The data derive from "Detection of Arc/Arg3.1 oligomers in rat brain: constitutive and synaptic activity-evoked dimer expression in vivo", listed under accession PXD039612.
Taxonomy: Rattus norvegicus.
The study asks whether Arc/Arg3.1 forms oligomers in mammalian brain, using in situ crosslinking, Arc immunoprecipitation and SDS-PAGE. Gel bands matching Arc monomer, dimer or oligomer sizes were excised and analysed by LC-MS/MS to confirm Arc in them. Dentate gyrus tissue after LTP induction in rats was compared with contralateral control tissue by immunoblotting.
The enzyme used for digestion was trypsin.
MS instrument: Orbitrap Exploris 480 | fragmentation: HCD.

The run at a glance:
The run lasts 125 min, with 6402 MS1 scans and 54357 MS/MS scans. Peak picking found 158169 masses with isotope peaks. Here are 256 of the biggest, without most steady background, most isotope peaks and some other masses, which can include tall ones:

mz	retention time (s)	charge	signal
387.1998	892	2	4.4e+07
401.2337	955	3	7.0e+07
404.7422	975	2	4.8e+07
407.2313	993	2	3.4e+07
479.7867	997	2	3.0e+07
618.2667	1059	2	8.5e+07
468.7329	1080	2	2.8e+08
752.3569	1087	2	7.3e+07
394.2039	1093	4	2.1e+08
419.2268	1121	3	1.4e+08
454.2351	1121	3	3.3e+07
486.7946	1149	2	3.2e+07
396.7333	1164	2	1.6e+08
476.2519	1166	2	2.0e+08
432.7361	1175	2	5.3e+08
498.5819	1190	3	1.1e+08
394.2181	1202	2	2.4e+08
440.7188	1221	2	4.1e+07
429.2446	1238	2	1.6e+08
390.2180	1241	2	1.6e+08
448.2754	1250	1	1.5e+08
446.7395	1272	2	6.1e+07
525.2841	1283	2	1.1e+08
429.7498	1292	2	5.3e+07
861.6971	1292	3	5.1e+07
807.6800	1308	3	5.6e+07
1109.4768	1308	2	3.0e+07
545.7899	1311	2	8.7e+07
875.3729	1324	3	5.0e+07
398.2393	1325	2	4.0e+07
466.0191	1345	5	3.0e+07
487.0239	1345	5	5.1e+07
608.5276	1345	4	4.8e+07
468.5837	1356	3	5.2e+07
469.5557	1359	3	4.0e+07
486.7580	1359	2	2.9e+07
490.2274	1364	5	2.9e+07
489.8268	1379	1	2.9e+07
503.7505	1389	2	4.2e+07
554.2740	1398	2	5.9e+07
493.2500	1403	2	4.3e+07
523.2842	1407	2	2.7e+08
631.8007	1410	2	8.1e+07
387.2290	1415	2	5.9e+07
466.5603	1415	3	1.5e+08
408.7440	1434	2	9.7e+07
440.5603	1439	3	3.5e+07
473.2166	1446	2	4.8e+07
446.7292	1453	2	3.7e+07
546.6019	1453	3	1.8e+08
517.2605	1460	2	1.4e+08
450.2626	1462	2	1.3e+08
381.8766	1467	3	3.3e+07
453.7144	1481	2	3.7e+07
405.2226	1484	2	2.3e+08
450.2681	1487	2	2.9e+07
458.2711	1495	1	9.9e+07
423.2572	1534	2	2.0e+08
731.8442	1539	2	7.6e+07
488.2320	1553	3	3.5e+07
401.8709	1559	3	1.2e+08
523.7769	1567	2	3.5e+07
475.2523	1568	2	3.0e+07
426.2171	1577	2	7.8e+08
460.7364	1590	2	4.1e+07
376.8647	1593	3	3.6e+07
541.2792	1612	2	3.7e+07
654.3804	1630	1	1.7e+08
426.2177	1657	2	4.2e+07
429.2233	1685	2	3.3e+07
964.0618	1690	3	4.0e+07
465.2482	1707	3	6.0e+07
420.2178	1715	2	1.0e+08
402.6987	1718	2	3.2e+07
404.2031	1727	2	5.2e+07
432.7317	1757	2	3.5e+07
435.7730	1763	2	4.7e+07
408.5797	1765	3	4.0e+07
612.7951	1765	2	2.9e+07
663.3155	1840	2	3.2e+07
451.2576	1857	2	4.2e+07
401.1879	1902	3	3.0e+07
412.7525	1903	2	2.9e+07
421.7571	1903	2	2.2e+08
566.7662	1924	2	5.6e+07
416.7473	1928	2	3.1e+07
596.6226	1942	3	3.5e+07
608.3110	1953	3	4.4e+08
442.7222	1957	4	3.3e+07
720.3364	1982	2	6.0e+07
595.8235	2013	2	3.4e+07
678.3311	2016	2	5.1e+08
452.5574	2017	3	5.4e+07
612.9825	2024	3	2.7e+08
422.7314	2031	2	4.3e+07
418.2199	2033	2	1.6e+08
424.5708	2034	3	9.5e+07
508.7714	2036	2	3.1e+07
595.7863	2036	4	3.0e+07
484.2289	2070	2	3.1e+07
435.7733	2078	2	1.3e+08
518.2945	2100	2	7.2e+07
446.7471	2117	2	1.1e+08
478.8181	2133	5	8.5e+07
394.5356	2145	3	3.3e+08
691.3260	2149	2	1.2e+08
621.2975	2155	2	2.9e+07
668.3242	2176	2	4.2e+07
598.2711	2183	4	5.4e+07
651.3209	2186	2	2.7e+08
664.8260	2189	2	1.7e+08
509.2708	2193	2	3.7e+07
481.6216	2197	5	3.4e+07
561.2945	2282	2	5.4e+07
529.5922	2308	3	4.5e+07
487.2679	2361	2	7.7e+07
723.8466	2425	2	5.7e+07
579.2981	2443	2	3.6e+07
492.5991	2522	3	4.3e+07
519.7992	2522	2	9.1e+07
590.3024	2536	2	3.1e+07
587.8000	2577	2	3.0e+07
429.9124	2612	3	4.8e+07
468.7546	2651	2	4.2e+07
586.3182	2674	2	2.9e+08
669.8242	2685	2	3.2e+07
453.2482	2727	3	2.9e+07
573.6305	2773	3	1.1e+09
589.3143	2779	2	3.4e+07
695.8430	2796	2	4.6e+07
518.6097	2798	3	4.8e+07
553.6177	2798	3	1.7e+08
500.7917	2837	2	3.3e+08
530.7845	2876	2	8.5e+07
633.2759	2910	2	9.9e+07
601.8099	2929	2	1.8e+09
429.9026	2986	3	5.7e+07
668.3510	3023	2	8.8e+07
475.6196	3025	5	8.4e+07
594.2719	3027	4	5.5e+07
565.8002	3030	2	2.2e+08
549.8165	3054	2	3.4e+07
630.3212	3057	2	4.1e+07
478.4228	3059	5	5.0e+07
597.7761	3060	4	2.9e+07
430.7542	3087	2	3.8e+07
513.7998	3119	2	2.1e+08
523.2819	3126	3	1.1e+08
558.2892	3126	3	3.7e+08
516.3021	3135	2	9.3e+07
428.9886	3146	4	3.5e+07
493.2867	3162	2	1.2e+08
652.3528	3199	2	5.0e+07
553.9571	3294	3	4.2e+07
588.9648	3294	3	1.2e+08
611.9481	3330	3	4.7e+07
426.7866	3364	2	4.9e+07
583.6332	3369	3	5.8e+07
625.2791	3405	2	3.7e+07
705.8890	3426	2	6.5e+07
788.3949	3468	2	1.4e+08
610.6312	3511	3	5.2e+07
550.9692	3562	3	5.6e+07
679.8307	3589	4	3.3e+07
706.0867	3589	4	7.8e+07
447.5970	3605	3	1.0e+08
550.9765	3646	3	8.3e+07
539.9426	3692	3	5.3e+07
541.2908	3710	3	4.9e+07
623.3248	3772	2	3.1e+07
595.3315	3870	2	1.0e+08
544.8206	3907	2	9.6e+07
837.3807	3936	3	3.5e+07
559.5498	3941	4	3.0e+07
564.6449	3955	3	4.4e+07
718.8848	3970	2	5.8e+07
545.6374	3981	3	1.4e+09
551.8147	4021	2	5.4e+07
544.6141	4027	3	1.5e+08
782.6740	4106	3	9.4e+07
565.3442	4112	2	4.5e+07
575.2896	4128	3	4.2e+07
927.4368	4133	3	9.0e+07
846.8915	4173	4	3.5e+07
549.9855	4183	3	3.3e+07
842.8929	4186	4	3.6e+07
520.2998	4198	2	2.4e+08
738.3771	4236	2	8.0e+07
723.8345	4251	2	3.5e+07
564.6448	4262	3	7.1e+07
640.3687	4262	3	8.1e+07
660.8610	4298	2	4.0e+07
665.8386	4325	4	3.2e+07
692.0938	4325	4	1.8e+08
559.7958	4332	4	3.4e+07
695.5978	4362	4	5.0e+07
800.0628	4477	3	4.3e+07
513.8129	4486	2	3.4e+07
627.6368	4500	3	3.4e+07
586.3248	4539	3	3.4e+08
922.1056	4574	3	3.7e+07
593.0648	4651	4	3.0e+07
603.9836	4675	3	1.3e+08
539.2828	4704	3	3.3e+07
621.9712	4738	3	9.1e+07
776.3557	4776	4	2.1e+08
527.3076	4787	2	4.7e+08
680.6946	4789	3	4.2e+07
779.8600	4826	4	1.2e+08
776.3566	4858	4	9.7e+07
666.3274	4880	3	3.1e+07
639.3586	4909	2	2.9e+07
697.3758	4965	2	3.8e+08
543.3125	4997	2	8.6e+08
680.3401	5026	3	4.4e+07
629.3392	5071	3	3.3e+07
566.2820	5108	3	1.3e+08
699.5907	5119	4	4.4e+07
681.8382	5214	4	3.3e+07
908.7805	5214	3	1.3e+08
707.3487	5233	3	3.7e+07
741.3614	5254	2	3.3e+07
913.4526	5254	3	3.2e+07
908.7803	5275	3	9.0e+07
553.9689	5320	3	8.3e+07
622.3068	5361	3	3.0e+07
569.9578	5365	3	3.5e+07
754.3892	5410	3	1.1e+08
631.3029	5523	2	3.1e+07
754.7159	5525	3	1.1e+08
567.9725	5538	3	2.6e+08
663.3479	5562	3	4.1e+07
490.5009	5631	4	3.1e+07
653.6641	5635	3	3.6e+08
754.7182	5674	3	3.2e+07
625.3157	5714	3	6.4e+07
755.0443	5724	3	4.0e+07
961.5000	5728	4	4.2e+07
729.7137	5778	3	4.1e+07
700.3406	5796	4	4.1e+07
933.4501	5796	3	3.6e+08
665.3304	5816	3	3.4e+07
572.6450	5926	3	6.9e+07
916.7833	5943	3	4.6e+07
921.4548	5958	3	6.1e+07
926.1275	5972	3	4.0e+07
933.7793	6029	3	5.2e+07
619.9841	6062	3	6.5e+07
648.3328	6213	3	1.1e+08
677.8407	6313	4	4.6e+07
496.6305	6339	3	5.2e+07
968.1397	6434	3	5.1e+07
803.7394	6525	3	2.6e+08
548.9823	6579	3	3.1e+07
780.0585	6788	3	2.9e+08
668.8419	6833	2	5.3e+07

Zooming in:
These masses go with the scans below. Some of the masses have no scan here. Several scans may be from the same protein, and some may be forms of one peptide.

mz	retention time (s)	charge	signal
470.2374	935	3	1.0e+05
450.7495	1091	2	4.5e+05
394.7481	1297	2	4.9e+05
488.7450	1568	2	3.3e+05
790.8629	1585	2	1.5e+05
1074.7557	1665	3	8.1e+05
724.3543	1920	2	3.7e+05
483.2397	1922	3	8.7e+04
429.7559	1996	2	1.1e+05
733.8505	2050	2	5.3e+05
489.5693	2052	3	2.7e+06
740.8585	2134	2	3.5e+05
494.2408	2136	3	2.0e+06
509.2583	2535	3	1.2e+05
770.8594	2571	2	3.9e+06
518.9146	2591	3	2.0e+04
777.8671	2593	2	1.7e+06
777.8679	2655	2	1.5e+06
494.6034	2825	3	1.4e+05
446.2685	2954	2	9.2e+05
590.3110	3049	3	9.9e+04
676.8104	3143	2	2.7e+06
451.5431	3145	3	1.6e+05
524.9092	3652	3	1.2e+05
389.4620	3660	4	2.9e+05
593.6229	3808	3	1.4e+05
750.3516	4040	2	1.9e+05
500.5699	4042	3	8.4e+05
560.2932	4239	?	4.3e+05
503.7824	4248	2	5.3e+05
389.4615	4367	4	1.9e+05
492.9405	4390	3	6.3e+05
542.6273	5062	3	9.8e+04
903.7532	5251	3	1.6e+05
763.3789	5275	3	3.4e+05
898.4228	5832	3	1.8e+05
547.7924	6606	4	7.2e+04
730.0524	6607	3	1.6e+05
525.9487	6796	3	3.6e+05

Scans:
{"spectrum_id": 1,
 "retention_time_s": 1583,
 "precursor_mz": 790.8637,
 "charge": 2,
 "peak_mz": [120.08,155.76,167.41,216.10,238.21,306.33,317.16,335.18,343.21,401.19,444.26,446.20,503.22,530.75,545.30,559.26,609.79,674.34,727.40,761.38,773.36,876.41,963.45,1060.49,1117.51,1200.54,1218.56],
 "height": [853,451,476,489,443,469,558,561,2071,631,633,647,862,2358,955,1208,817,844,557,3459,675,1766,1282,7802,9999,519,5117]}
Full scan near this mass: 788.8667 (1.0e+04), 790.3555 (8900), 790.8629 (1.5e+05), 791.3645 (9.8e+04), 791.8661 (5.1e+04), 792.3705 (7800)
Candidate: AGSFTGPSDSETTPAR
Match probability: 0.99
Could also be: none found
From: Centrosomal protein 170B (Cep170b, D4A1G8)
Labelled peaks: 343.21 y3, 444.26 y4, 545.30 y5, 674.34 y6, 761.38 y7, 876.41 y8, 963.45 y9, 1060.49 y10, 530.75 y10 2+, 1117.51 y11, 559.26 y11 2+, 1218.56 y12, 609.79 y12 2+, 216.10 b3, 1200.54 y12-H2O, 446.20 b5-H2O, 503.22 b6-H2O, 120.08 immonium F

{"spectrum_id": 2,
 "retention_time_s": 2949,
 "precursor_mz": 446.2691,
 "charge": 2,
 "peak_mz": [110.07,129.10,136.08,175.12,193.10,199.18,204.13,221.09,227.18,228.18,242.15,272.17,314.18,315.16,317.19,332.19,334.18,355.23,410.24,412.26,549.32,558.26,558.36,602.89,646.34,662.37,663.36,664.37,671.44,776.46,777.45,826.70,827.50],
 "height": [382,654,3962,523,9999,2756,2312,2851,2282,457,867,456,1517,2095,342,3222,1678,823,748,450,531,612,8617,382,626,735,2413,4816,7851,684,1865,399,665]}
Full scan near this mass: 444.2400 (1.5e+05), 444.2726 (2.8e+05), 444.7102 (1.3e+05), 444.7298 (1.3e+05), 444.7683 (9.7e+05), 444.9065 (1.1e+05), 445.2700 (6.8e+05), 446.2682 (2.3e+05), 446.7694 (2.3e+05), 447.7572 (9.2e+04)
Candidate: GYLLLQGK
Match probability: 0.90
Could also be: none found
From: 25-hydroxycholesterol 7-alpha-hydroxylase (Cyp7b1, Q63688)
Labelled peaks: 204.13 y2, 332.19 y3, 558.36 y5, 671.44 y6, 221.09 b2, 334.18 b3, 129.10 y1-H2O, 314.18 y3-H2O, 315.16 y3-NH3, 193.10 a2, 199.18 internal LL-CO, 227.18 internal LL, 242.15 internal LQ, 355.23 internal LLQ, 136.08 immonium Y, 228.18 internal LL isotope

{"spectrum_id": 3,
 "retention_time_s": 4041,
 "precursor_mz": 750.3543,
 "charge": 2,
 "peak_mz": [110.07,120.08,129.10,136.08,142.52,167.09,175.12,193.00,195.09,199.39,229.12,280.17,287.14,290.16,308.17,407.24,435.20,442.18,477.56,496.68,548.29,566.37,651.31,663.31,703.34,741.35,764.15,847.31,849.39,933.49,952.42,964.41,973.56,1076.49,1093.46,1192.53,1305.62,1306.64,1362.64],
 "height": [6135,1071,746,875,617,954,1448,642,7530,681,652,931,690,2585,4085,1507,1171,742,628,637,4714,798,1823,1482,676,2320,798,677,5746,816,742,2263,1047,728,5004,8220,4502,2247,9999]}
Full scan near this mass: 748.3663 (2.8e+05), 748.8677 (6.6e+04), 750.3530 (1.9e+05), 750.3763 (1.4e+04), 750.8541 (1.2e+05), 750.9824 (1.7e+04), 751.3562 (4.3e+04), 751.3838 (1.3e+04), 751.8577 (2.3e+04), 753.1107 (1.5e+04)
Candidate: HGIVEDWDLMER
Match probability: 0.99
Could also be: none found
From: Actin-related protein 3 (Actr3, Q4V7C7)
Labelled peaks: 175.12 y1, 435.20 y3, 548.29 y4, 663.31 y5, 849.39 y6, 964.41 y7, 1093.46 y8, 1192.53 y9, 1305.62 y10, 1362.64 y11, 195.09 b2, 308.17 b3, 407.24 b4, 651.31 b6, 952.42 b8, 290.16 b3-H2O, 167.09 a2, 280.17 a3, 741.35 parent-H2O 2+, 110.07 immonium H

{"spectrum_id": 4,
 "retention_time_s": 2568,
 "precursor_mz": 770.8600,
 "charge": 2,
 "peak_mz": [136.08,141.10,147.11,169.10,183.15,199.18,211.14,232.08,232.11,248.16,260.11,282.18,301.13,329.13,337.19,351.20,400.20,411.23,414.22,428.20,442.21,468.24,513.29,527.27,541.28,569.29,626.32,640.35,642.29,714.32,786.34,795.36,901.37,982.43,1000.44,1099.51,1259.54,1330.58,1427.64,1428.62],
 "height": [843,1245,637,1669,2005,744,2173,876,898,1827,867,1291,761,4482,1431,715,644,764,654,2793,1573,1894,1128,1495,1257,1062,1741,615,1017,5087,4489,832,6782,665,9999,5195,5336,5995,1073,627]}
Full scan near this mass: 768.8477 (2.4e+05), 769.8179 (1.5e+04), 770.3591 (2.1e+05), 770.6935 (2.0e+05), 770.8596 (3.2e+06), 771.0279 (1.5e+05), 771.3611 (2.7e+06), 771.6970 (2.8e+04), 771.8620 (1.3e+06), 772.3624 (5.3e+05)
Candidate: LPAC[+57.0215]VVDC[+57.0215]GTGYTK
Match probability: 0.99
Could also be: none found
From: Actin-related protein 3 (Actr3, Q4V7C7)
Labelled peaks: 147.11 y1, 248.16 y2, 411.23 y3, 468.24 y4, 569.29 y5, 626.32 y6, 786.34 y7, 901.37 y8, 1000.44 y9, 1099.51 y10, 1259.54 y11, 1330.58 y12, 1427.64 y13, 714.32 y13 2+, 211.14 b2, 282.18 b3, 442.21 b4, 541.28 b5, 640.35 b6, 982.43 y9-H2O, 183.15 a2, 414.22 a4, 513.29 a5, 141.10 internal PA-CO, 169.10 internal PA, 260.11 internal C[+57.0215]V, 329.13 internal PAC[+57.0215], 428.20 internal PAC[+57.0215]V, 527.27 internal PAC[+57.0215]VV, 642.29 internal PAC[+57.0215]VVD, 136.08 immonium Y

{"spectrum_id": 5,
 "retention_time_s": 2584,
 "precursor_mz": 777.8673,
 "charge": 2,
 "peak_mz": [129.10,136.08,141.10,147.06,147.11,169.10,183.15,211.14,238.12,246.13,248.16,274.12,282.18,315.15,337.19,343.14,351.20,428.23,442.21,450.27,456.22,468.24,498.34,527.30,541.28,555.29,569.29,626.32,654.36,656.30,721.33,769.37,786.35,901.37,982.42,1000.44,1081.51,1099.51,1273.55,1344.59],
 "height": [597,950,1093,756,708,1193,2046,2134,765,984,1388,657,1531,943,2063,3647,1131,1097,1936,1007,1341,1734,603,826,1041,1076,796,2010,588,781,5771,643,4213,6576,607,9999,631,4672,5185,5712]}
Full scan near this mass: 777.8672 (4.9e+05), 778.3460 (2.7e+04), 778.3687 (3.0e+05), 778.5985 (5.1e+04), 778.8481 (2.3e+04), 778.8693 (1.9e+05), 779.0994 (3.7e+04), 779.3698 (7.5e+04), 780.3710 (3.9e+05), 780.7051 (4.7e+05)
Relative to scan 4, this peptide measures about 14.01 Da heavier. Recurring here: that scan's y2, y4, y5, y6, y7, y8, y9 and y10. Moved by the same mass: scan 4's b4 to 456.22, b5 to 555.29, b6 to 654.36, y11 to 1273.55, y12 to 1344.59.
Candidate: LPAC[+71.0371]VVDC[+57.0215]GTGYTK
Match probability: 0.90
Could also be: none found
From: Actin-related protein 3 (Actr3, Q4V7C7)
Labelled peaks: 147.11 y1, 248.16 y2, 468.24 y4, 569.29 y5, 626.32 y6, 786.35 y7, 901.37 y8, 1000.44 y9, 1099.51 y10, 1273.55 y11, 1344.59 y12, 721.33 y13 2+, 211.14 b2, 282.18 b3, 456.22 b4, 555.29 b5, 654.36 b6, 129.10 y1-H2O, 982.42 y9-H2O, 1081.51 y10-H2O, 183.15 a2, 428.23 a4, 527.30 a5, 141.10 internal PA-CO, 169.10 internal PA, 246.13 internal C[+71.0371]V-CO, 274.12 internal C[+71.0371]V, 343.14 internal PAC[+71.0371], 442.21 internal PAC[+71.0371]V, 541.28 internal PAC[+71.0371]VV, 136.08 immonium Y

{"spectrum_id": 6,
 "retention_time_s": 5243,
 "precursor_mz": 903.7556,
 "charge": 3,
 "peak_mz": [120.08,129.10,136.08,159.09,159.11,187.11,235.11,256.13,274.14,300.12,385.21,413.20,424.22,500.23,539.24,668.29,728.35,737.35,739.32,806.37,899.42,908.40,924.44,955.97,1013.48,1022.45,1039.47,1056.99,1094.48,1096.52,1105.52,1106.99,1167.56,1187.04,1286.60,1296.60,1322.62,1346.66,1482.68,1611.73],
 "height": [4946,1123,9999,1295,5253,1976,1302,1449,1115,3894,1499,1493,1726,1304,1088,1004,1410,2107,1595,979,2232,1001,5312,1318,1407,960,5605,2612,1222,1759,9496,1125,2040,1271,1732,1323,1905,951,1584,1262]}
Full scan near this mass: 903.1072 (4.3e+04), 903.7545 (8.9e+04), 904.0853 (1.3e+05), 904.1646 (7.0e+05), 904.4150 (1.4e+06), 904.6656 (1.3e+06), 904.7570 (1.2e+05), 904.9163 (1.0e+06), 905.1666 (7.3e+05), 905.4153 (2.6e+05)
Candidate: YAVWFGGSM[+15.9949]LASTPEFYQVC[+71.0371]HTK
Match probability: 0.30
Could also be: YAVW[+15.9949]FGGSMLASTPEFYQVC[+71.0371]HTK - 0.05; anything else - 0.65
Same sequence; the site is what is uncertain.
From: Actin-related protein 3 (Actr3, Q4V7C7), if the peptide is right
Labelled peaks (best match): 385.21 y3, 1096.52 y8, 1322.62 y10, 235.11 b2, 1286.60 b12, 129.10 y1-H2O, 1013.48 y18-NH3 2+, 120.08 immonium F, 136.08 immonium Y, 159.09 immonium W

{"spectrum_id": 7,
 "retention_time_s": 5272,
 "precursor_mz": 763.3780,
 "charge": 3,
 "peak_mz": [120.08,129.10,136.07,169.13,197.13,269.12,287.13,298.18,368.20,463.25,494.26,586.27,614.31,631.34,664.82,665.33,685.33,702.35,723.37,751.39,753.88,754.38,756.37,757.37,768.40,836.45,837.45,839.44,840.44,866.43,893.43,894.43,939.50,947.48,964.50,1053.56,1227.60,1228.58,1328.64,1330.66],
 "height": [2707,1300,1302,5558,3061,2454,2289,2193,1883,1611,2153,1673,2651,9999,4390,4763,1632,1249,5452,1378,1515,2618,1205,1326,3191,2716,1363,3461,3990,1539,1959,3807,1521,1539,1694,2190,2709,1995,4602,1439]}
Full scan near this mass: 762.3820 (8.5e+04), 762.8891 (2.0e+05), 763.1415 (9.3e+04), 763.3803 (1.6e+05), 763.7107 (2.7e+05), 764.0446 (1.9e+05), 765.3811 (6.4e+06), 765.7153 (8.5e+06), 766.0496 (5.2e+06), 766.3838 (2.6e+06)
Candidate: ANTVYGLGFGSEQQLTQFAEK
Match probability: 0.90
Could also be: none found
From: Homer protein homolog 3 (Homer3, Q9Z2X5)
Labelled peaks: 494.26 y4, 723.37 y6, 836.45 y7, 287.13 b3, 129.10 y1-H2O, 947.48 y8-NH3, 269.12 b3-H2O, 702.35 b7-NH3, 757.37 parent-H2O 3+, 120.08 immonium F, 136.07 immonium Y

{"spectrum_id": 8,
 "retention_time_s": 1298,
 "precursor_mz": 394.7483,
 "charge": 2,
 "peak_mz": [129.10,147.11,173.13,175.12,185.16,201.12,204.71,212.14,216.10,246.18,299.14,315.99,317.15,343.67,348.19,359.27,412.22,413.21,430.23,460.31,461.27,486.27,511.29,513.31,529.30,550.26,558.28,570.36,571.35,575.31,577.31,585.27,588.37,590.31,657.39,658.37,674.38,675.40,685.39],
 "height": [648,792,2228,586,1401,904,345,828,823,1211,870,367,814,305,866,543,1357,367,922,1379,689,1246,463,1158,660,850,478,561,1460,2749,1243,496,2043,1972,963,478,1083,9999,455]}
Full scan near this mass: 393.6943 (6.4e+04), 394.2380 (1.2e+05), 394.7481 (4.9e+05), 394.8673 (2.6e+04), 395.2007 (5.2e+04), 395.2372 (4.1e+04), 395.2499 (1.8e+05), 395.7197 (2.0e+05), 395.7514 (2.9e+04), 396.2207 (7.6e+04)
Candidate: LSQTLVK
Match probability: 0.99
Could also be: none found
From: Centrosomal protein 170B (Cep170b, D4A1G8)
Labelled peaks: 147.11 y1, 246.18 y2, 359.27 y3, 460.31 y4, 588.37 y5, 675.40 y6, 201.12 b2, 430.23 b4, 129.10 y1-H2O, 570.36 y5-H2O, 571.35 y5-NH3, 657.39 y6-H2O, 658.37 y6-NH3, 412.22 b4-H2O, 173.13 a2, 216.10 internal SQ, 299.14 internal SQT-H2O, 317.15 internal SQT

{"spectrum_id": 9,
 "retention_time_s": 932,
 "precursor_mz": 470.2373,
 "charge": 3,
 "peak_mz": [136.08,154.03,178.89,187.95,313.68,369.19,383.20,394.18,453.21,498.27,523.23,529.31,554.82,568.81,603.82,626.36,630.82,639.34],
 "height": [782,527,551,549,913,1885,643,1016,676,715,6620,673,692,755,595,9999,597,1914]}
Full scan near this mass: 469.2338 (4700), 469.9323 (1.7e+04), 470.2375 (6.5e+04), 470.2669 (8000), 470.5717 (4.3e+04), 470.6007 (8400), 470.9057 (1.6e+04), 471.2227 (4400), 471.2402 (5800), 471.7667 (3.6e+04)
Candidate: HQQEPYPERPK
Match probability: 0.90
Could also be: none found
From: Centrosomal protein 170B (Cep170b, D4A1G8)
Labelled peaks: 529.31 y4, 626.36 y5, 313.68 y5 2+, 394.18 b3, 523.23 b4, 383.20 internal PER, 136.08 immonium Y

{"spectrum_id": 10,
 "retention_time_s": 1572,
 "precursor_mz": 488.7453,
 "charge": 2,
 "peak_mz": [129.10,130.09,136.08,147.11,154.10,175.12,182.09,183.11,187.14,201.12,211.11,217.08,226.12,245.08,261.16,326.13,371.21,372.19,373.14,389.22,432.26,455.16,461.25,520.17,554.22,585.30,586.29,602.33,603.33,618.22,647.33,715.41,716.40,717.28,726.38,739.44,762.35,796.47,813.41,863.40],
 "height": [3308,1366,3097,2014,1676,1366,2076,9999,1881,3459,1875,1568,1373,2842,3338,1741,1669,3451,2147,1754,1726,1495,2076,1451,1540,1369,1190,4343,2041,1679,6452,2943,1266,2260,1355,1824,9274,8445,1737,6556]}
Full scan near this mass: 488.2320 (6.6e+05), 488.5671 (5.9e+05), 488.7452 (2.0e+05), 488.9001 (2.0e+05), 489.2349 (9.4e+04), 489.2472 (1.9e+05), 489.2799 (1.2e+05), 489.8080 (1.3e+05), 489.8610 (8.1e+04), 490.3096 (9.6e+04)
Candidate: LTDWNTAR
Match probability: 0.99
Could also be: none found
From: 25-hydroxycholesterol 7-alpha-hydroxylase (Cyp7b1, Q63688)
Labelled peaks: 175.12 y1, 461.25 y4, 647.33 y5, 762.35 y6, 863.40 y7, 187.14 a2

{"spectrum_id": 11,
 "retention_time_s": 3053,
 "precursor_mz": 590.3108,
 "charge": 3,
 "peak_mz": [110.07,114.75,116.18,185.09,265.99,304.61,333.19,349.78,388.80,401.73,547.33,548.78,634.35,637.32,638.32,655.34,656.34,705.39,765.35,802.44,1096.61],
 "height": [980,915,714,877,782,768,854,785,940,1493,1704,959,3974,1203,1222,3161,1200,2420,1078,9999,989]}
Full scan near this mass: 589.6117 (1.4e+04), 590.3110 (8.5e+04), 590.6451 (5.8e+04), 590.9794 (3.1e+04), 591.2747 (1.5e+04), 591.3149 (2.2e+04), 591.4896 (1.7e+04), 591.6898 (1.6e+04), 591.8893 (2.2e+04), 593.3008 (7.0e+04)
Candidate: SPSLGNVPNTPASTISAR
Match probability: 0.90
Could also be: none found
From: Centrosomal protein 170B (Cep170b, D4A1G8)
Labelled peaks: 333.19 y3, 547.33 y5, 634.35 y6, 705.39 y7, 802.44 y8, 401.73 y8 2+, 185.09 b2, 655.34 b7, 638.32 b7-NH3

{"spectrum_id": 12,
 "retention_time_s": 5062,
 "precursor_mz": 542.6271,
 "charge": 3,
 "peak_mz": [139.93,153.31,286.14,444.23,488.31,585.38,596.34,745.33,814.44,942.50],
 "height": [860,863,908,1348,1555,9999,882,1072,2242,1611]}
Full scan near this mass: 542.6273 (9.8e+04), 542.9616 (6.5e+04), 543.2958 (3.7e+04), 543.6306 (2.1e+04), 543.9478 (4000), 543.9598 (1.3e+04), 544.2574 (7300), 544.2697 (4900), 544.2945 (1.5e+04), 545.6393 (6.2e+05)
Candidate: VADWLVQNDPSLLR
Match probability: 0.90
Could also be: none found
From: Centrosomal protein 170B (Cep170b, D4A1G8)
Labelled peaks: 585.38 y5, 814.44 y7, 942.50 y8, 286.14 b3

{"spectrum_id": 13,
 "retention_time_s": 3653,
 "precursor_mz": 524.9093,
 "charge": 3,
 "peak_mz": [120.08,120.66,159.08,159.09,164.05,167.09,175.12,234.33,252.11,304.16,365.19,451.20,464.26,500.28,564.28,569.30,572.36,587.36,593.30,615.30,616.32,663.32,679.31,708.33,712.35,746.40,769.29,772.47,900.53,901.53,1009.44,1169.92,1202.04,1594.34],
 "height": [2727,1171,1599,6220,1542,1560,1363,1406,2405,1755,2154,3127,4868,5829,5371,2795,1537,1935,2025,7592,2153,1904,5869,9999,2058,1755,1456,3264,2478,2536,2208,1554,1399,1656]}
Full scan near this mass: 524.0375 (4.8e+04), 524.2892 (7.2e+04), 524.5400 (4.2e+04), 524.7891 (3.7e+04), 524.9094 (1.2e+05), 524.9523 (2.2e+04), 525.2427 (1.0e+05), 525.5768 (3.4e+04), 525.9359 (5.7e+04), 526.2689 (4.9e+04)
Candidate: H[+57.0215]GIVEDWDLM[+15.9949]ER
Match probability: 0.45
Could also be: [+57.0215]-HGIVEDWDLM[+15.9949]ER - 0.25; anything else - 0.30
Same sequence; the site is what is uncertain.
From: Actin-related protein 3 (Actr3, Q4V7C7), if the peptide is right
Labelled peaks (best match): 175.12 y1, 304.16 y2, 451.20 y3, 564.28 y4, 679.31 y5, 252.11 b2, 365.19 b3, 464.26 b4, 593.30 b5, 708.33 b6, 1009.44 b8, 500.28 y4-CH4SO, 167.09 a1, 159.09 immonium W

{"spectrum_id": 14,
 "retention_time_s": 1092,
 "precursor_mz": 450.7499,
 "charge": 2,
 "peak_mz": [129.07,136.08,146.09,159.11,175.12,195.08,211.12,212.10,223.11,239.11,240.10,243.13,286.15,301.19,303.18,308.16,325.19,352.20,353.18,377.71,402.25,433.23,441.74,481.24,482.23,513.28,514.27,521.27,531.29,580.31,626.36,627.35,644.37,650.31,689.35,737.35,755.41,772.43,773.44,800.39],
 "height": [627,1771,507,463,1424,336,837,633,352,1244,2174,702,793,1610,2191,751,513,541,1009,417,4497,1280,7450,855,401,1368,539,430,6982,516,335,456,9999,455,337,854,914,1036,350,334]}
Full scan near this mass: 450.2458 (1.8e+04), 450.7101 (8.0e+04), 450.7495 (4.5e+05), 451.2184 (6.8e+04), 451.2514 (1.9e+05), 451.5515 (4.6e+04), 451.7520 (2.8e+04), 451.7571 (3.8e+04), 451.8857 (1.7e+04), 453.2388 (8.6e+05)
Candidate: QQLEVQR
Match probability: 0.99
Could also be: none found
From: Homer protein homolog 3 (Homer3, Q9Z2X5)
Labelled peaks: 175.12 y1, 303.18 y2, 402.25 y3, 531.29 y4, 644.37 y5, 772.43 y6, 286.15 y2-NH3, 513.28 y4-H2O, 626.36 y5-H2O, 755.41 y6-NH3, 377.71 y6-H2O 2+, 239.11 b2-H2O, 240.10 b2-NH3, 352.20 b3-H2O, 353.18 b3-NH3, 481.24 b4-H2O, 580.31 b5-H2O, 441.74 parent-H2O 2+, 243.13 internal LE

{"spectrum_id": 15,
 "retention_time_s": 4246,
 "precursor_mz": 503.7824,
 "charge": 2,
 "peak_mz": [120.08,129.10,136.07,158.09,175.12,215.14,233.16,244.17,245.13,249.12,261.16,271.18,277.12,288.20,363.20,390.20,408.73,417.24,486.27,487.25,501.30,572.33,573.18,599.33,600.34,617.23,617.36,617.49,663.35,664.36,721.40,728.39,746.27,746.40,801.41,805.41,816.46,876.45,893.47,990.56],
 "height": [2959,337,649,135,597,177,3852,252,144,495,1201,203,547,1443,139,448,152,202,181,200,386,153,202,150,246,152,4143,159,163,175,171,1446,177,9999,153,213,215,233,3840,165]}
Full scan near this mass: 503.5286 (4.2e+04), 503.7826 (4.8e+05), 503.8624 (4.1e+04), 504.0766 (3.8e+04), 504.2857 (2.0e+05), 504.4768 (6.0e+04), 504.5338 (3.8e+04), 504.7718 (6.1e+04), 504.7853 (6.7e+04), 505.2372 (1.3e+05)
Candidate: LFELSELR
Match probability: 0.99
Could also be: none found
From: Homer protein homolog 3 (Homer3, Q9Z2X5)
Labelled peaks: 175.12 y1, 288.20 y2, 417.24 y3, 617.36 y5, 746.40 y6, 893.47 y7, 261.16 b2, 390.20 b3, 158.09 y1-NH3, 271.18 y2-NH3, 486.27 y4-H2O, 487.25 y4-NH3, 728.39 y6-H2O, 876.45 y7-NH3, 233.16 a2, 249.12 internal FE-CO, 277.12 internal FE, 120.08 immonium F

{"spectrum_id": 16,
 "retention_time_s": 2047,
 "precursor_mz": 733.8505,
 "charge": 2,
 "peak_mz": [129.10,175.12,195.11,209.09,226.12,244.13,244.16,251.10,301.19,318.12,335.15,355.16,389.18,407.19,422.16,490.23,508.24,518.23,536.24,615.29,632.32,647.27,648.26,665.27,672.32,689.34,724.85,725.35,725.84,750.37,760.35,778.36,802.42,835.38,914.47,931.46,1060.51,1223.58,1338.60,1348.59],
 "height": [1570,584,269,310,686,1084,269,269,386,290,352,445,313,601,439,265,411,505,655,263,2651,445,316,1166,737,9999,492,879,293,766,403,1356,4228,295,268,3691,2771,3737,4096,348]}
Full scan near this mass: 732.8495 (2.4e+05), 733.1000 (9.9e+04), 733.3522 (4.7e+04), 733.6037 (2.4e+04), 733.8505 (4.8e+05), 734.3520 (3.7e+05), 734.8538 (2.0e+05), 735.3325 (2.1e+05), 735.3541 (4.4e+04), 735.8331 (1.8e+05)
Candidate: KDYEEIGPSIC[+57.0215]R
Match probability: 0.99
Could also be: none found
From: Actin-related protein 3 (Actr3, Q4V7C7)
Labelled peaks: 175.12 y1, 335.15 y2, 632.32 y5, 689.34 y6, 802.42 y7, 931.46 y8, 1060.51 y9, 1223.58 y10, 1338.60 y11, 244.13 b2, 407.19 b3, 536.24 b4, 665.27 b5, 778.36 b6, 835.38 b7, 318.12 y2-NH3, 615.29 y5-NH3, 672.32 y6-NH3, 226.12 b2-H2O, 389.18 b3-H2O, 518.23 b4-H2O, 647.27 b5-H2O, 648.26 b5-NH3, 760.35 b6-H2O, 750.37 a6, 724.85 parent-H2O 2+, 422.16 internal YEE

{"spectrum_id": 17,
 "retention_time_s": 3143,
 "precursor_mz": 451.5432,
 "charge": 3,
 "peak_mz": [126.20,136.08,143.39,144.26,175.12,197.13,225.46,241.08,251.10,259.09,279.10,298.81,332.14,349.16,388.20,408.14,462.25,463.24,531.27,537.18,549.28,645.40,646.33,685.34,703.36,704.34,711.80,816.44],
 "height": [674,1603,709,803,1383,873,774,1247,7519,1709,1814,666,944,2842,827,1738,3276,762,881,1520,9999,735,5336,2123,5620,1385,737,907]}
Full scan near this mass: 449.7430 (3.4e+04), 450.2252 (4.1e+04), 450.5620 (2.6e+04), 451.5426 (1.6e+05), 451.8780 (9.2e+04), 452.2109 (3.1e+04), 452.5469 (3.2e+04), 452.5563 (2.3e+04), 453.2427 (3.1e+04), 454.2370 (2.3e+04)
Candidate: DYEEIGPSIC[+71.0371]R
Match probability: 0.90
Could also be: none found
From: Actin-related protein 3 (Actr3, Q4V7C7)
Labelled peaks: 175.12 y1, 349.16 y2, 462.25 y3, 549.28 y4, 646.33 y5, 703.36 y6, 816.44 y7, 279.10 b2, 408.14 b3, 537.18 b4, 332.14 y2-NH3, 531.27 y4-H2O, 685.34 y6-H2O, 251.10 a2, 241.08 internal EE-H2O, 259.09 internal EE, 136.08 immonium Y

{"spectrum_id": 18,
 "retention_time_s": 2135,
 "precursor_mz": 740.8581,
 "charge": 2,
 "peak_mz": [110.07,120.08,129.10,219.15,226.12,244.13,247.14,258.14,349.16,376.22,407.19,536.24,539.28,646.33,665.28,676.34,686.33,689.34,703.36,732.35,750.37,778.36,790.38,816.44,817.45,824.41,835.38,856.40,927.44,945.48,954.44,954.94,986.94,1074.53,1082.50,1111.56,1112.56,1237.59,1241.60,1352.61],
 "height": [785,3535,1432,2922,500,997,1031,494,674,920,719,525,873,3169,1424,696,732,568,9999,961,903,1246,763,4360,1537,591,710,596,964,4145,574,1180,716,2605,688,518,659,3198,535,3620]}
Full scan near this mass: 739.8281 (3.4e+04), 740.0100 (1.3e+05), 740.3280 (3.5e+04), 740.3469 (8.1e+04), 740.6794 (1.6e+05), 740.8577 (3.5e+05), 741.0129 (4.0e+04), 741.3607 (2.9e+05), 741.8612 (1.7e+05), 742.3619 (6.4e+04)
Relative to scan 16, this peptide measures about 14.02 Da heavier. Shared peaks include that scan's b2, b3, b4, b5, b6 and b7. Shifted by that mass: scan 16's y2 to 349.16, y5 to 646.33, y6 to 703.36, y7 to 816.44, y8 to 945.48.
Candidate: KDYEEIGPSIC[+71.0371]R
Match probability: 0.75
Could also be: anything else - 0.25
From: Actin-related protein 3 (Actr3, Q4V7C7), if the peptide is right
Labelled peaks: 349.16 y2, 646.33 y5, 703.36 y6, 816.44 y7, 945.48 y8, 1074.53 y9, 1237.59 y10, 1352.61 y11, 244.13 b2, 407.19 b3, 536.24 b4, 665.28 b5, 778.36 b6, 835.38 b7, 686.33 y6-NH3, 226.12 b2-H2O, 750.37 a6, 732.35 parent-NH3 2+

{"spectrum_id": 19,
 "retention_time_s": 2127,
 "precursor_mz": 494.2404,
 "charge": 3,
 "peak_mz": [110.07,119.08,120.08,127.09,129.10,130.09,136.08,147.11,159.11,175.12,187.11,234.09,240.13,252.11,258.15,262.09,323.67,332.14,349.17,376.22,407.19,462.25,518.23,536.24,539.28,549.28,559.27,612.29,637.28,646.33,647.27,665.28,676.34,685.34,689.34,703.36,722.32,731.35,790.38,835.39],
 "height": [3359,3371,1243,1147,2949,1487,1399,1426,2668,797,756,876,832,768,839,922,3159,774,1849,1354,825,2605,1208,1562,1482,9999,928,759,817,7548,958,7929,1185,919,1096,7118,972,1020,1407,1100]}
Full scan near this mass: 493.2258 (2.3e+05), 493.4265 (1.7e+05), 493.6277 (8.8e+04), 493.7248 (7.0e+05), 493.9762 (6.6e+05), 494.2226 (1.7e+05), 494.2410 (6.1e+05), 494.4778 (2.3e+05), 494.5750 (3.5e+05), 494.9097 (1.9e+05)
Compared with scan 16, this peptide measures about 14.01 Da heavier. The peaks in common include scan 16's b3, b4, b5, b7 and y1. Shifted by that mass: scan 16's y2 to 349.17, y5 to 646.33, y6 to 703.36.
Candidate: KDYEEIGPSIC[+71.0371]R
Match probability: 0.90
Could also be: none found
From: Actin-related protein 3 (Actr3, Q4V7C7)
Labelled peaks: 175.12 y1, 349.17 y2, 462.25 y3, 549.28 y4, 646.33 y5, 323.67 y5 2+, 703.36 y6, 407.19 b3, 536.24 b4, 665.28 b5, 835.39 b7, 332.14 y2-NH3, 518.23 b4-H2O, 647.27 b5-H2O, 637.28 a5, 136.08 immonium Y

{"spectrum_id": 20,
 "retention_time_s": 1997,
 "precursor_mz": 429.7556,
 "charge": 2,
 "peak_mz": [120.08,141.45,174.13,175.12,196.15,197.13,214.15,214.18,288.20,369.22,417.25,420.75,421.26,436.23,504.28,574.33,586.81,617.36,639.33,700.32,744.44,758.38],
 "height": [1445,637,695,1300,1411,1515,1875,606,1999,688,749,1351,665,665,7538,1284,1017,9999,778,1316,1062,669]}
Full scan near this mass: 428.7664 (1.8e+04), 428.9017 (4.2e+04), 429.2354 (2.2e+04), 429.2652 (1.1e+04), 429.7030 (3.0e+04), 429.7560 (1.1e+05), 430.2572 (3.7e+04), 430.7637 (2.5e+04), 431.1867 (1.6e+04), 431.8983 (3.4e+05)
Candidate: QIISELR
Match probability: 0.99
Could also be: none found
From: 25-hydroxycholesterol 7-alpha-hydroxylase (Cyp7b1, Q63688)
Labelled peaks: 175.12 y1, 288.20 y2, 417.25 y3, 504.28 y4, 617.36 y5, 214.15 a2, 420.75 parent-H2O 2+

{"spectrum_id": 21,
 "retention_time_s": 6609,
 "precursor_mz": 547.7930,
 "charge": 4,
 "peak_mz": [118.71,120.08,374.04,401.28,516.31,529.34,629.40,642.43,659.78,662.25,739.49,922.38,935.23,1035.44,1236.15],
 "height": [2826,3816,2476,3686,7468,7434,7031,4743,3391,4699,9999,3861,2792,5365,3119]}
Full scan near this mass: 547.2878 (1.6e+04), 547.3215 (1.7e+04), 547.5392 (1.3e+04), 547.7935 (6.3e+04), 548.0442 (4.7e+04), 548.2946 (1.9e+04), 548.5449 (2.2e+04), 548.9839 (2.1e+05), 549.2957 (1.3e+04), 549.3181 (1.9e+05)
Candidate: FDDHFPYLVSDIPIQLLR
Match probability: 0.90
Could also be: none found
From: 25-hydroxycholesterol 7-alpha-hydroxylase (Cyp7b1, Q63688)
Labelled peaks: 401.28 y3, 529.34 y4, 642.43 y5, 739.49 y6, 662.25 b5, 922.38 b7, 1035.44 b8, 659.78 b11-H2O 2+, 120.08 immonium F

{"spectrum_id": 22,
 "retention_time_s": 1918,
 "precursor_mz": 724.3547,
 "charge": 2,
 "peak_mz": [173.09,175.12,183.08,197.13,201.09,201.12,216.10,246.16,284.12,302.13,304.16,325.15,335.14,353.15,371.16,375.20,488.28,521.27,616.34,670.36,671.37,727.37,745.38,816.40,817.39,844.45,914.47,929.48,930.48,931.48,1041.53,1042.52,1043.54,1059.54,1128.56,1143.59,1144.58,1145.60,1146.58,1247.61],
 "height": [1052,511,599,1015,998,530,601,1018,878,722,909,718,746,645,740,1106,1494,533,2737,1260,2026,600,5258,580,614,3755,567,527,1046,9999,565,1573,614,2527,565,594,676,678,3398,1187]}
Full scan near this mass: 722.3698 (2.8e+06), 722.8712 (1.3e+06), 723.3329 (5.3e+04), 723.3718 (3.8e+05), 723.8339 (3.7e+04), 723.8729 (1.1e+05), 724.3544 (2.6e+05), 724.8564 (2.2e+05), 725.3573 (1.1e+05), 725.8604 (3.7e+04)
Candidate: EATSQSVEQLEAR
Match probability: 0.99
Could also be: none found
From: Homer protein homolog 3 (Homer3, Q9Z2X5)
Labelled peaks: 175.12 y1, 246.16 y2, 375.20 y3, 488.28 y4, 616.34 y5, 745.38 y6, 844.45 y7, 931.48 y8, 1059.54 y9, 1146.58 y10, 1247.61 y11, 201.09 b2, 302.13 b3, 727.37 y6-H2O, 914.47 y8-NH3, 1041.53 y9-H2O, 1042.52 y9-NH3, 521.27 y9-H2O 2+, 1128.56 y10-H2O, 183.08 b2-H2O, 284.12 b3-H2O, 371.16 b4-H2O, 173.09 a2, 216.10 internal SQ

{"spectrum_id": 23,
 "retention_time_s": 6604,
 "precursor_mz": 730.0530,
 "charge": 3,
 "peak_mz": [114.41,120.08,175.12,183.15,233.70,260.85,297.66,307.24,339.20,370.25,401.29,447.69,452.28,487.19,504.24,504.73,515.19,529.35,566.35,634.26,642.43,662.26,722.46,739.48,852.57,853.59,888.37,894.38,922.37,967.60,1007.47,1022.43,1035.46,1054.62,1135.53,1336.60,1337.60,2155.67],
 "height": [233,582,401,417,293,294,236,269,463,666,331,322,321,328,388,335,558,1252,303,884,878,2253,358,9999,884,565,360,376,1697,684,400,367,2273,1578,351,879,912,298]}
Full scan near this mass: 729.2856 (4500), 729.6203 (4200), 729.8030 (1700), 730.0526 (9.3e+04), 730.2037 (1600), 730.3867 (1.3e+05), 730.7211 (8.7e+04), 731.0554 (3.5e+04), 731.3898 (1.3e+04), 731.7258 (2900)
The same neutral mass as scan 21, in a different charge state and at about the same time. Shared peaks include that scan's b5, b7, b8, y3, y4, y5 and y6.
Candidate: FDDHFPYLVSDIPIQLLR
Match probability: 0.99
Could also be: none found
From: 25-hydroxycholesterol 7-alpha-hydroxylase (Cyp7b1, Q63688)
Labelled peaks: 175.12 y1, 401.29 y3, 529.35 y4, 642.43 y5, 739.48 y6, 370.25 y6 2+, 852.57 y7, 967.60 y8, 1054.62 y9, 515.19 b4, 662.26 b5, 922.37 b7, 1035.46 b8, 1336.60 b11, 722.46 y6-NH3, 487.19 a4, 634.26 a5, 894.38 a7, 339.20 internal PIQ, 452.28 internal IPIQ, 120.08 immonium F, 1337.60 b11 isotope

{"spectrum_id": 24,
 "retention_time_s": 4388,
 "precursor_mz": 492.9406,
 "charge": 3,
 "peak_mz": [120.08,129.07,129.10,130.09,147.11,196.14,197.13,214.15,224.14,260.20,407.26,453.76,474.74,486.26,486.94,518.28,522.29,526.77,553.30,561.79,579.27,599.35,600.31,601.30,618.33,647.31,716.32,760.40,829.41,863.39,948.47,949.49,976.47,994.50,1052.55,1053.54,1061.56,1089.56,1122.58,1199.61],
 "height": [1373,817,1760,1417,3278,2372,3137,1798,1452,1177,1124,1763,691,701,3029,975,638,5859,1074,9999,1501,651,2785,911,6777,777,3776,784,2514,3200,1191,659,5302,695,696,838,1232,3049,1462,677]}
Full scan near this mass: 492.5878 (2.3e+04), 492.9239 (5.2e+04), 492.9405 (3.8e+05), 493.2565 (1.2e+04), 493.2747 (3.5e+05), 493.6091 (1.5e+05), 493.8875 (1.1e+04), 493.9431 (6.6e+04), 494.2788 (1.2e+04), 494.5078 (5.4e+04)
Candidate: QIISELRDDFLK
Match probability: 0.99
Could also be: none found
From: 25-hydroxycholesterol 7-alpha-hydroxylase (Cyp7b1, Q63688)
Labelled peaks: 147.11 y1, 260.20 y2, 407.26 y3, 522.29 y4, 453.76 y7 2+, 518.28 y8 2+, 1122.58 y9, 561.79 y9 2+, 618.33 y10 2+, 129.10 y1-H2O, 130.09 y1-NH3, 224.14 b2-H2O, 553.30 b5-H2O, 1052.55 b9-H2O, 526.77 b9-H2O 2+, 1199.61 b10-H2O, 600.31 b10-H2O 2+, 214.15 a2, 486.94 parent-H2O 3+, 120.08 immonium F

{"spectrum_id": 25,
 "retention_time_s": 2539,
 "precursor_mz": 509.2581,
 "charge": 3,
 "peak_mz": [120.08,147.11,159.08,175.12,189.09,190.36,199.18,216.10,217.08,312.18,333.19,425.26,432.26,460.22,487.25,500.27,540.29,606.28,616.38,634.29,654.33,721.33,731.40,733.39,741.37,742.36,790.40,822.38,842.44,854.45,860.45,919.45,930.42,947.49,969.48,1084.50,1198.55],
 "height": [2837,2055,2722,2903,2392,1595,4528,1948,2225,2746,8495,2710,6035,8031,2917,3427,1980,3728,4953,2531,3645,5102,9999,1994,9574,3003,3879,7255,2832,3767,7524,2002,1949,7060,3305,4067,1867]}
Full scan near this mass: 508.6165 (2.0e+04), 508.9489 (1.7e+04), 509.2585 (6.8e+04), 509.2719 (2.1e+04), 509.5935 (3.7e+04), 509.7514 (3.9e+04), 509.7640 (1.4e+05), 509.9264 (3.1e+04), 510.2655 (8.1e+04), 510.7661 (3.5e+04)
Candidate: LLTNDDLSNDIHR
Match probability: 0.99
Could also be: none found
From: 25-hydroxycholesterol 7-alpha-hydroxylase (Cyp7b1, Q63688)
Labelled peaks: 175.12 y1, 312.18 y2, 425.26 y3, 540.29 y4, 654.33 y5, 741.37 y6, 854.45 y7, 969.48 y8, 1084.50 y9, 1198.55 y10, 199.18 a2

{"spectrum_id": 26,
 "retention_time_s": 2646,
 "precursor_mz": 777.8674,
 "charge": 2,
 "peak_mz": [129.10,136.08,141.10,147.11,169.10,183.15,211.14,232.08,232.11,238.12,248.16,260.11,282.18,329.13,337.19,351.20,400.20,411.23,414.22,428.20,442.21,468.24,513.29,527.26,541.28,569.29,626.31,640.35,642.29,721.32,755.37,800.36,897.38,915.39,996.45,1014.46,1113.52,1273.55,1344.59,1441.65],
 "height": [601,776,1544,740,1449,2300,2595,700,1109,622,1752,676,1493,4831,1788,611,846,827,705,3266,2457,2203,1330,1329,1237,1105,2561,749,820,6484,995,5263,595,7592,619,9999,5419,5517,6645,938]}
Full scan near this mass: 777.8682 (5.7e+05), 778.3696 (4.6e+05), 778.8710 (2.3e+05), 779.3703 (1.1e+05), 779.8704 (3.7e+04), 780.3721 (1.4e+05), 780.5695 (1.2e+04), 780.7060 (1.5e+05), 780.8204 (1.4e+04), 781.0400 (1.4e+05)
The same precursor as scan 5. A modification may sit on another residue here, which would move the fragments between the two sites. Shared peaks include that scan's y1, y2, y4, y5, y6, y11, y12 and y13 2+.
Candidate: LPAC[+57.0215]VVDC[+71.0371]GTGYTK
Match probability: 0.90
Could also be: none found
From: Actin-related protein 3 (Actr3, Q4V7C7)
Labelled peaks: 147.11 y1, 248.16 y2, 411.23 y3, 468.24 y4, 569.29 y5, 626.31 y6, 800.36 y7, 915.39 y8, 1014.46 y9, 1113.52 y10, 1273.55 y11, 1344.59 y12, 1441.65 y13, 721.32 y13 2+, 211.14 b2, 282.18 b3, 442.21 b4, 541.28 b5, 640.35 b6, 755.37 b7, 129.10 y1-H2O, 897.38 y8-H2O, 996.45 y9-H2O, 183.15 a2, 414.22 a4, 513.29 a5, 141.10 internal PA-CO, 169.10 internal PA, 232.08 internal AC[+57.0215], 232.11 internal C[+57.0215]V-CO, 260.11 internal C[+57.0215]V, 329.13 internal PAC[+57.0215], 428.20 internal PAC[+57.0215]V, 527.26 internal PAC[+57.0215]VV, 642.29 internal PAC[+57.0215]VVD, 136.08 immonium Y

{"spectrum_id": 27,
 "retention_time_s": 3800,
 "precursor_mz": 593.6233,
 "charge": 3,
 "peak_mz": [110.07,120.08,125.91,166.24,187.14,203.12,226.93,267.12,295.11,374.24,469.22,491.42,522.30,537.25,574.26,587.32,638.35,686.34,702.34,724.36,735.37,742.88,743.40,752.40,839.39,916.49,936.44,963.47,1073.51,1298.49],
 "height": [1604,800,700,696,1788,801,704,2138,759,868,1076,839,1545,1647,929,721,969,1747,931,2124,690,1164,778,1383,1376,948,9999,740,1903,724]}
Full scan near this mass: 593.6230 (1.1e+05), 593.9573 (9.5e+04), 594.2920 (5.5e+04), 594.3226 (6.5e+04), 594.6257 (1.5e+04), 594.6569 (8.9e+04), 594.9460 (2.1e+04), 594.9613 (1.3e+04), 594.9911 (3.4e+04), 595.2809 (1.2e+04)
Candidate: M[+15.9949]FLGIQHPDSDISFR
Match probability: 0.99
Could also be: none found
From: 25-hydroxycholesterol 7-alpha-hydroxylase (Cyp7b1, Q63688)
Labelled peaks: 522.30 y4, 724.36 y6, 839.39 y7, 936.44 y8, 1073.51 y9, 537.25 y9 2+, 686.34 y12 2+, 742.88 y13 2+, 295.11 b2, 267.12 a2, 110.07 immonium H, 120.08 immonium F

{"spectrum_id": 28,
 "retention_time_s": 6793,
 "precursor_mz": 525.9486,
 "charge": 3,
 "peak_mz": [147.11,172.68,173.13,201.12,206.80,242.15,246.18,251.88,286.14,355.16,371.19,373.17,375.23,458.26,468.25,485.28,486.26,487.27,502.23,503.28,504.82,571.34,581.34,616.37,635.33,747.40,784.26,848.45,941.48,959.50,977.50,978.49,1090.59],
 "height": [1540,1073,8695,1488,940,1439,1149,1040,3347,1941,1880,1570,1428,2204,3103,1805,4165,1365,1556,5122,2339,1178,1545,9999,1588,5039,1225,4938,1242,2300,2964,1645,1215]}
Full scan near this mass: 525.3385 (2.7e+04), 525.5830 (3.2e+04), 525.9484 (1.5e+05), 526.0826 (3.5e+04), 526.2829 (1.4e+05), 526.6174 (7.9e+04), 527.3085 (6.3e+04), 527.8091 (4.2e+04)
Candidate: SLDGLLETMIQEVK
Match probability: 0.99
Could also be: none found
From: 25-hydroxycholesterol 7-alpha-hydroxylase (Cyp7b1, Q63688)
Labelled peaks: 147.11 y1, 246.18 y2, 375.23 y3, 503.28 y4, 616.37 y5, 747.40 y6, 848.45 y7, 977.50 y8, 1090.59 y9, 201.12 b2, 373.17 b4, 486.26 b5, 485.28 y4-H2O, 959.50 y8-H2O, 355.16 b4-H2O, 468.25 b5-H2O, 581.34 b6-H2O, 173.13 a2, 458.26 a5, 242.15 internal IQ, 286.14 internal LDG, 371.19 internal IQE, 502.23 internal MIQE

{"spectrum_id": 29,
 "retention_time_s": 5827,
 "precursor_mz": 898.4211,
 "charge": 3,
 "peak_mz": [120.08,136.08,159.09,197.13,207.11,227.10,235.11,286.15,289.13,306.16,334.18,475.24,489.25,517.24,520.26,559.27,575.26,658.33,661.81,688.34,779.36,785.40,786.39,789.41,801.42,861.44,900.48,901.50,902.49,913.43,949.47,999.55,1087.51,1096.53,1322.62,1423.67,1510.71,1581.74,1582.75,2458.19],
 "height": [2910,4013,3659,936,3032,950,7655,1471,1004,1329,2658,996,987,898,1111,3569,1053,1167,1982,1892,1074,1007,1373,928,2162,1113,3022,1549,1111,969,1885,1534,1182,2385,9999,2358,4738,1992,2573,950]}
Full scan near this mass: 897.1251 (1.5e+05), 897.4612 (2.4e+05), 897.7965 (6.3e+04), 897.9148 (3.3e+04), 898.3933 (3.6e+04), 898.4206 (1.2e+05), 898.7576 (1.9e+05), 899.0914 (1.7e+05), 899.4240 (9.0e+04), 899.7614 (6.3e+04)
Candidate: YAVWFGGSMLASTPEFYQVC[+71.0371]HTK
Match probability: 0.70
Could also be: anything else - 0.30
From: Actin-related protein 3 (Actr3, Q4V7C7), if the peptide is right
Labelled peaks: 559.27 y4, 658.33 y5, 786.39 y6, 949.47 y7, 475.24 y7 2+, 1096.53 y8, 1322.62 y10, 661.81 y10 2+, 1423.67 y11, 1510.71 y12, 1581.74 y13, 913.43 y15 2+, 1087.51 y19 2+, 235.11 b2, 334.18 b3, 520.26 b4, 207.11 a2, 227.10 internal PE, 286.15 internal VW, 120.08 immonium F, 136.08 immonium Y, 159.09 immonium W, 1582.75 y13 isotope

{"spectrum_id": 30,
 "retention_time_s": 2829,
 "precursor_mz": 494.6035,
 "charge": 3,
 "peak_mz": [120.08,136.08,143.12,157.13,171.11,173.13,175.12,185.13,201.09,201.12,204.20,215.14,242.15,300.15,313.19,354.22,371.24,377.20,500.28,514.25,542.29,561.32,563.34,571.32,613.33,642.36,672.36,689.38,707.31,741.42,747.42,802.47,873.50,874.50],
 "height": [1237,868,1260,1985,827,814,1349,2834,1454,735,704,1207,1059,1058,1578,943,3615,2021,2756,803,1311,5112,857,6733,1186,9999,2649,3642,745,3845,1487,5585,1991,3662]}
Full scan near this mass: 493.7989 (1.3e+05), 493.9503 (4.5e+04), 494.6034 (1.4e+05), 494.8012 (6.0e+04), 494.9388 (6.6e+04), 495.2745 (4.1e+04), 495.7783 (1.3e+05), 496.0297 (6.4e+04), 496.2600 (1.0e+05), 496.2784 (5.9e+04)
Candidate: VAELEAQVAAEPVR
Match probability: 0.99
Could also be: none found
From: Homer protein homolog 3 (Homer3, Q9Z2X5)
Labelled peaks: 175.12 y1, 371.24 y3, 500.28 y4, 571.32 y5, 642.36 y6, 741.42 y7, 171.11 b2, 300.15 b3, 354.22 y3-NH3, 143.12 a2, 201.09 internal AE, 242.15 internal VAA

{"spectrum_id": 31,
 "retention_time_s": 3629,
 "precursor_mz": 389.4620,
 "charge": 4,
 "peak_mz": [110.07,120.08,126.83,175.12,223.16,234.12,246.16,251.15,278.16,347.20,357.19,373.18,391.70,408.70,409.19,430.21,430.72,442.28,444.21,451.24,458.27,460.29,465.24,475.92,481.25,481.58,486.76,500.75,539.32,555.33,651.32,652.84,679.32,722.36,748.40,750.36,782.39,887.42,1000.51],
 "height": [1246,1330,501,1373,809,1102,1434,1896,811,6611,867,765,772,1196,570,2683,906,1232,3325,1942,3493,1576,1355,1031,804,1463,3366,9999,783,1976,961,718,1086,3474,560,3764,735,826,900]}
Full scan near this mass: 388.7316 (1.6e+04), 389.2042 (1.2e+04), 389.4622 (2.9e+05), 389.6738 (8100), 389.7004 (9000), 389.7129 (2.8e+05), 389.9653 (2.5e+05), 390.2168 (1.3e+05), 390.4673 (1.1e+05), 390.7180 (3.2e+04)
Candidate: RTPTVLYYEGISR
Match probability: 0.85
Could also be: anything else - 0.15
From: Adenylate cyclase type 10 (Adcy10, Q9Z286)
Labelled peaks: 175.12 y1, 887.42 y7, 444.21 y7 2+, 1000.51 y8, 500.75 y8 2+, 555.33 b5, 278.16 b5 2+

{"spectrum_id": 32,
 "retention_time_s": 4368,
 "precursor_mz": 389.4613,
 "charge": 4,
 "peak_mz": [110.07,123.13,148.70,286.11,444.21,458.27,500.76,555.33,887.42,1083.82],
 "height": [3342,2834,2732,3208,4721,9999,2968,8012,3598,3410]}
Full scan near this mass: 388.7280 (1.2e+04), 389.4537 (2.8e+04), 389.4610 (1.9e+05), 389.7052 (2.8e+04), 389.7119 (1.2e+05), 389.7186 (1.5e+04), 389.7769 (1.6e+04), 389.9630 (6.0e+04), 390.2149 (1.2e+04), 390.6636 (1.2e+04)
The same precursor as scan 31, but 12 min later. The peaks in common include scan 31's b5, y7, y7 2+ and y8 2+.
Candidate: RTPTVLYYEGISR
Match probability: 0.60
Could also be: anything else - 0.40
From: Adenylate cyclase type 10 (Adcy10, Q9Z286), if the peptide is right
Labelled peaks: 887.42 y7, 444.21 y7 2+, 500.76 y8 2+, 555.33 b5

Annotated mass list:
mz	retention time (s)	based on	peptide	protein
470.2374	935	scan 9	HQQEPYPERPK	Cep170b
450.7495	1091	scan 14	QQLEVQR	Homer3
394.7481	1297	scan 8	LSQTLVK	Cep170b
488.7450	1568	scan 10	LTDWNTAR	Cyp7b1
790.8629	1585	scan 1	AGSFTGPSDSETTPAR	Cep170b
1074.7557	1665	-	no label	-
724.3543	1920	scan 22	EATSQSVEQLEAR	Homer3
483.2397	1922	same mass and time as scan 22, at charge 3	EATSQSVEQLEAR	Homer3
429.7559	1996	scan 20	QIISELR	Cyp7b1
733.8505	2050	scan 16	KDYEEIGPSIC[+57.0215]R	Actr3
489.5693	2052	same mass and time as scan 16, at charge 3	KDYEEIGPSIC[+57.0215]R	Actr3
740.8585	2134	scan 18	KDYEEIGPSIC[+71.0371]R (uncertain)	Actr3, if the peptide is right
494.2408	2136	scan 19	KDYEEIGPSIC[+71.0371]R	Actr3
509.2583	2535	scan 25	LLTNDDLSNDIHR	Cyp7b1
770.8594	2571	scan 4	LPAC[+57.0215]VVDC[+57.0215]GTGYTK	Actr3
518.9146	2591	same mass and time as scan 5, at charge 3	LPAC[+71.0371]VVDC[+57.0215]GTGYTK	Actr3
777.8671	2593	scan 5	LPAC[+71.0371]VVDC[+57.0215]GTGYTK	Actr3
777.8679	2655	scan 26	LPAC[+57.0215]VVDC[+71.0371]GTGYTK	Actr3
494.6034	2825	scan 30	VAELEAQVAAEPVR	Homer3
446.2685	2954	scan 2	GYLLLQGK	Cyp7b1
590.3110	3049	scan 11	SPSLGNVPNTPASTISAR	Cep170b
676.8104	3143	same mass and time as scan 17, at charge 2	DYEEIGPSIC[+71.0371]R	Actr3
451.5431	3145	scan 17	DYEEIGPSIC[+71.0371]R	Actr3
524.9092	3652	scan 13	H[+57.0215]GIVEDWDLM[+15.9949]ER (only a guess)	Actr3, if the peptide is right
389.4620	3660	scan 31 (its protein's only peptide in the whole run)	RTPTVLYYEGISR	Adcy10 (rests on one peptide)
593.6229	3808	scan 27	M[+15.9949]FLGIQHPDSDISFR	Cyp7b1
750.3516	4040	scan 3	HGIVEDWDLMER	Actr3
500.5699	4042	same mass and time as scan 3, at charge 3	HGIVEDWDLMER	Actr3
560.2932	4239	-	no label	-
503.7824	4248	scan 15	LFELSELR	Homer3
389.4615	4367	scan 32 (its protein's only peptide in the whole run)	RTPTVLYYEGISR (uncertain)	Adcy10, if the peptide is right (rests on one peptide)
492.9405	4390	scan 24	QIISELRDDFLK	Cyp7b1
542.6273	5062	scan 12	VADWLVQNDPSLLR	Cep170b
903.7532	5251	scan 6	YAVWFGGSM[+15.9949]LASTPEFYQVC[+71.0371]HTK (only a guess)	Actr3, if the peptide is right
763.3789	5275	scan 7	ANTVYGLGFGSEQQLTQFAEK	Homer3
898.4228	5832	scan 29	YAVWFGGSMLASTPEFYQVC[+71.0371]HTK (uncertain)	Actr3, if the peptide is right
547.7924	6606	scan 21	FDDHFPYLVSDIPIQLLR	Cyp7b1
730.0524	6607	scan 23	FDDHFPYLVSDIPIQLLR	Cyp7b1
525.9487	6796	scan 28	SLDGLLETMIQEVK	Cyp7b1

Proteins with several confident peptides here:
- Scans 1, 8, 9, 11 and 12: 5 peptides of Centrosomal protein 170B (Cep170b, D4A1G8). These scans cover residues 186-196, 314-327, 1164-1179, 1314-1320 and 1347-1364 of its 1575 residues.
- Scans 2, 10, 20, 21, 23, 24, 25, 27 and 28: 8 peptides of 25-hydroxycholesterol 7-alpha-hydroxylase (Cyp7b1, Q63688). These scans cover residues 33-67, 77-84, 112-141 and 392-406 of its 414 residues.
- Scans 3, 4, 5, 16, 17, 19 and 26: 4 peptides of Actin-related protein 3 (Actr3, Q4V7C7). These scans cover residues 5-18, 80-91 and 398-409 of its 418 residues. Scans 6, 13, 18 and 29 may belong here too.
- Scans 7, 14, 15, 22 and 30: 5 peptides of Homer protein homolog 3 (Homer3, Q9Z2X5). These scans cover residues 85-105, 214-220, 230-243, 248-260 and 340-347 of its 358 residues.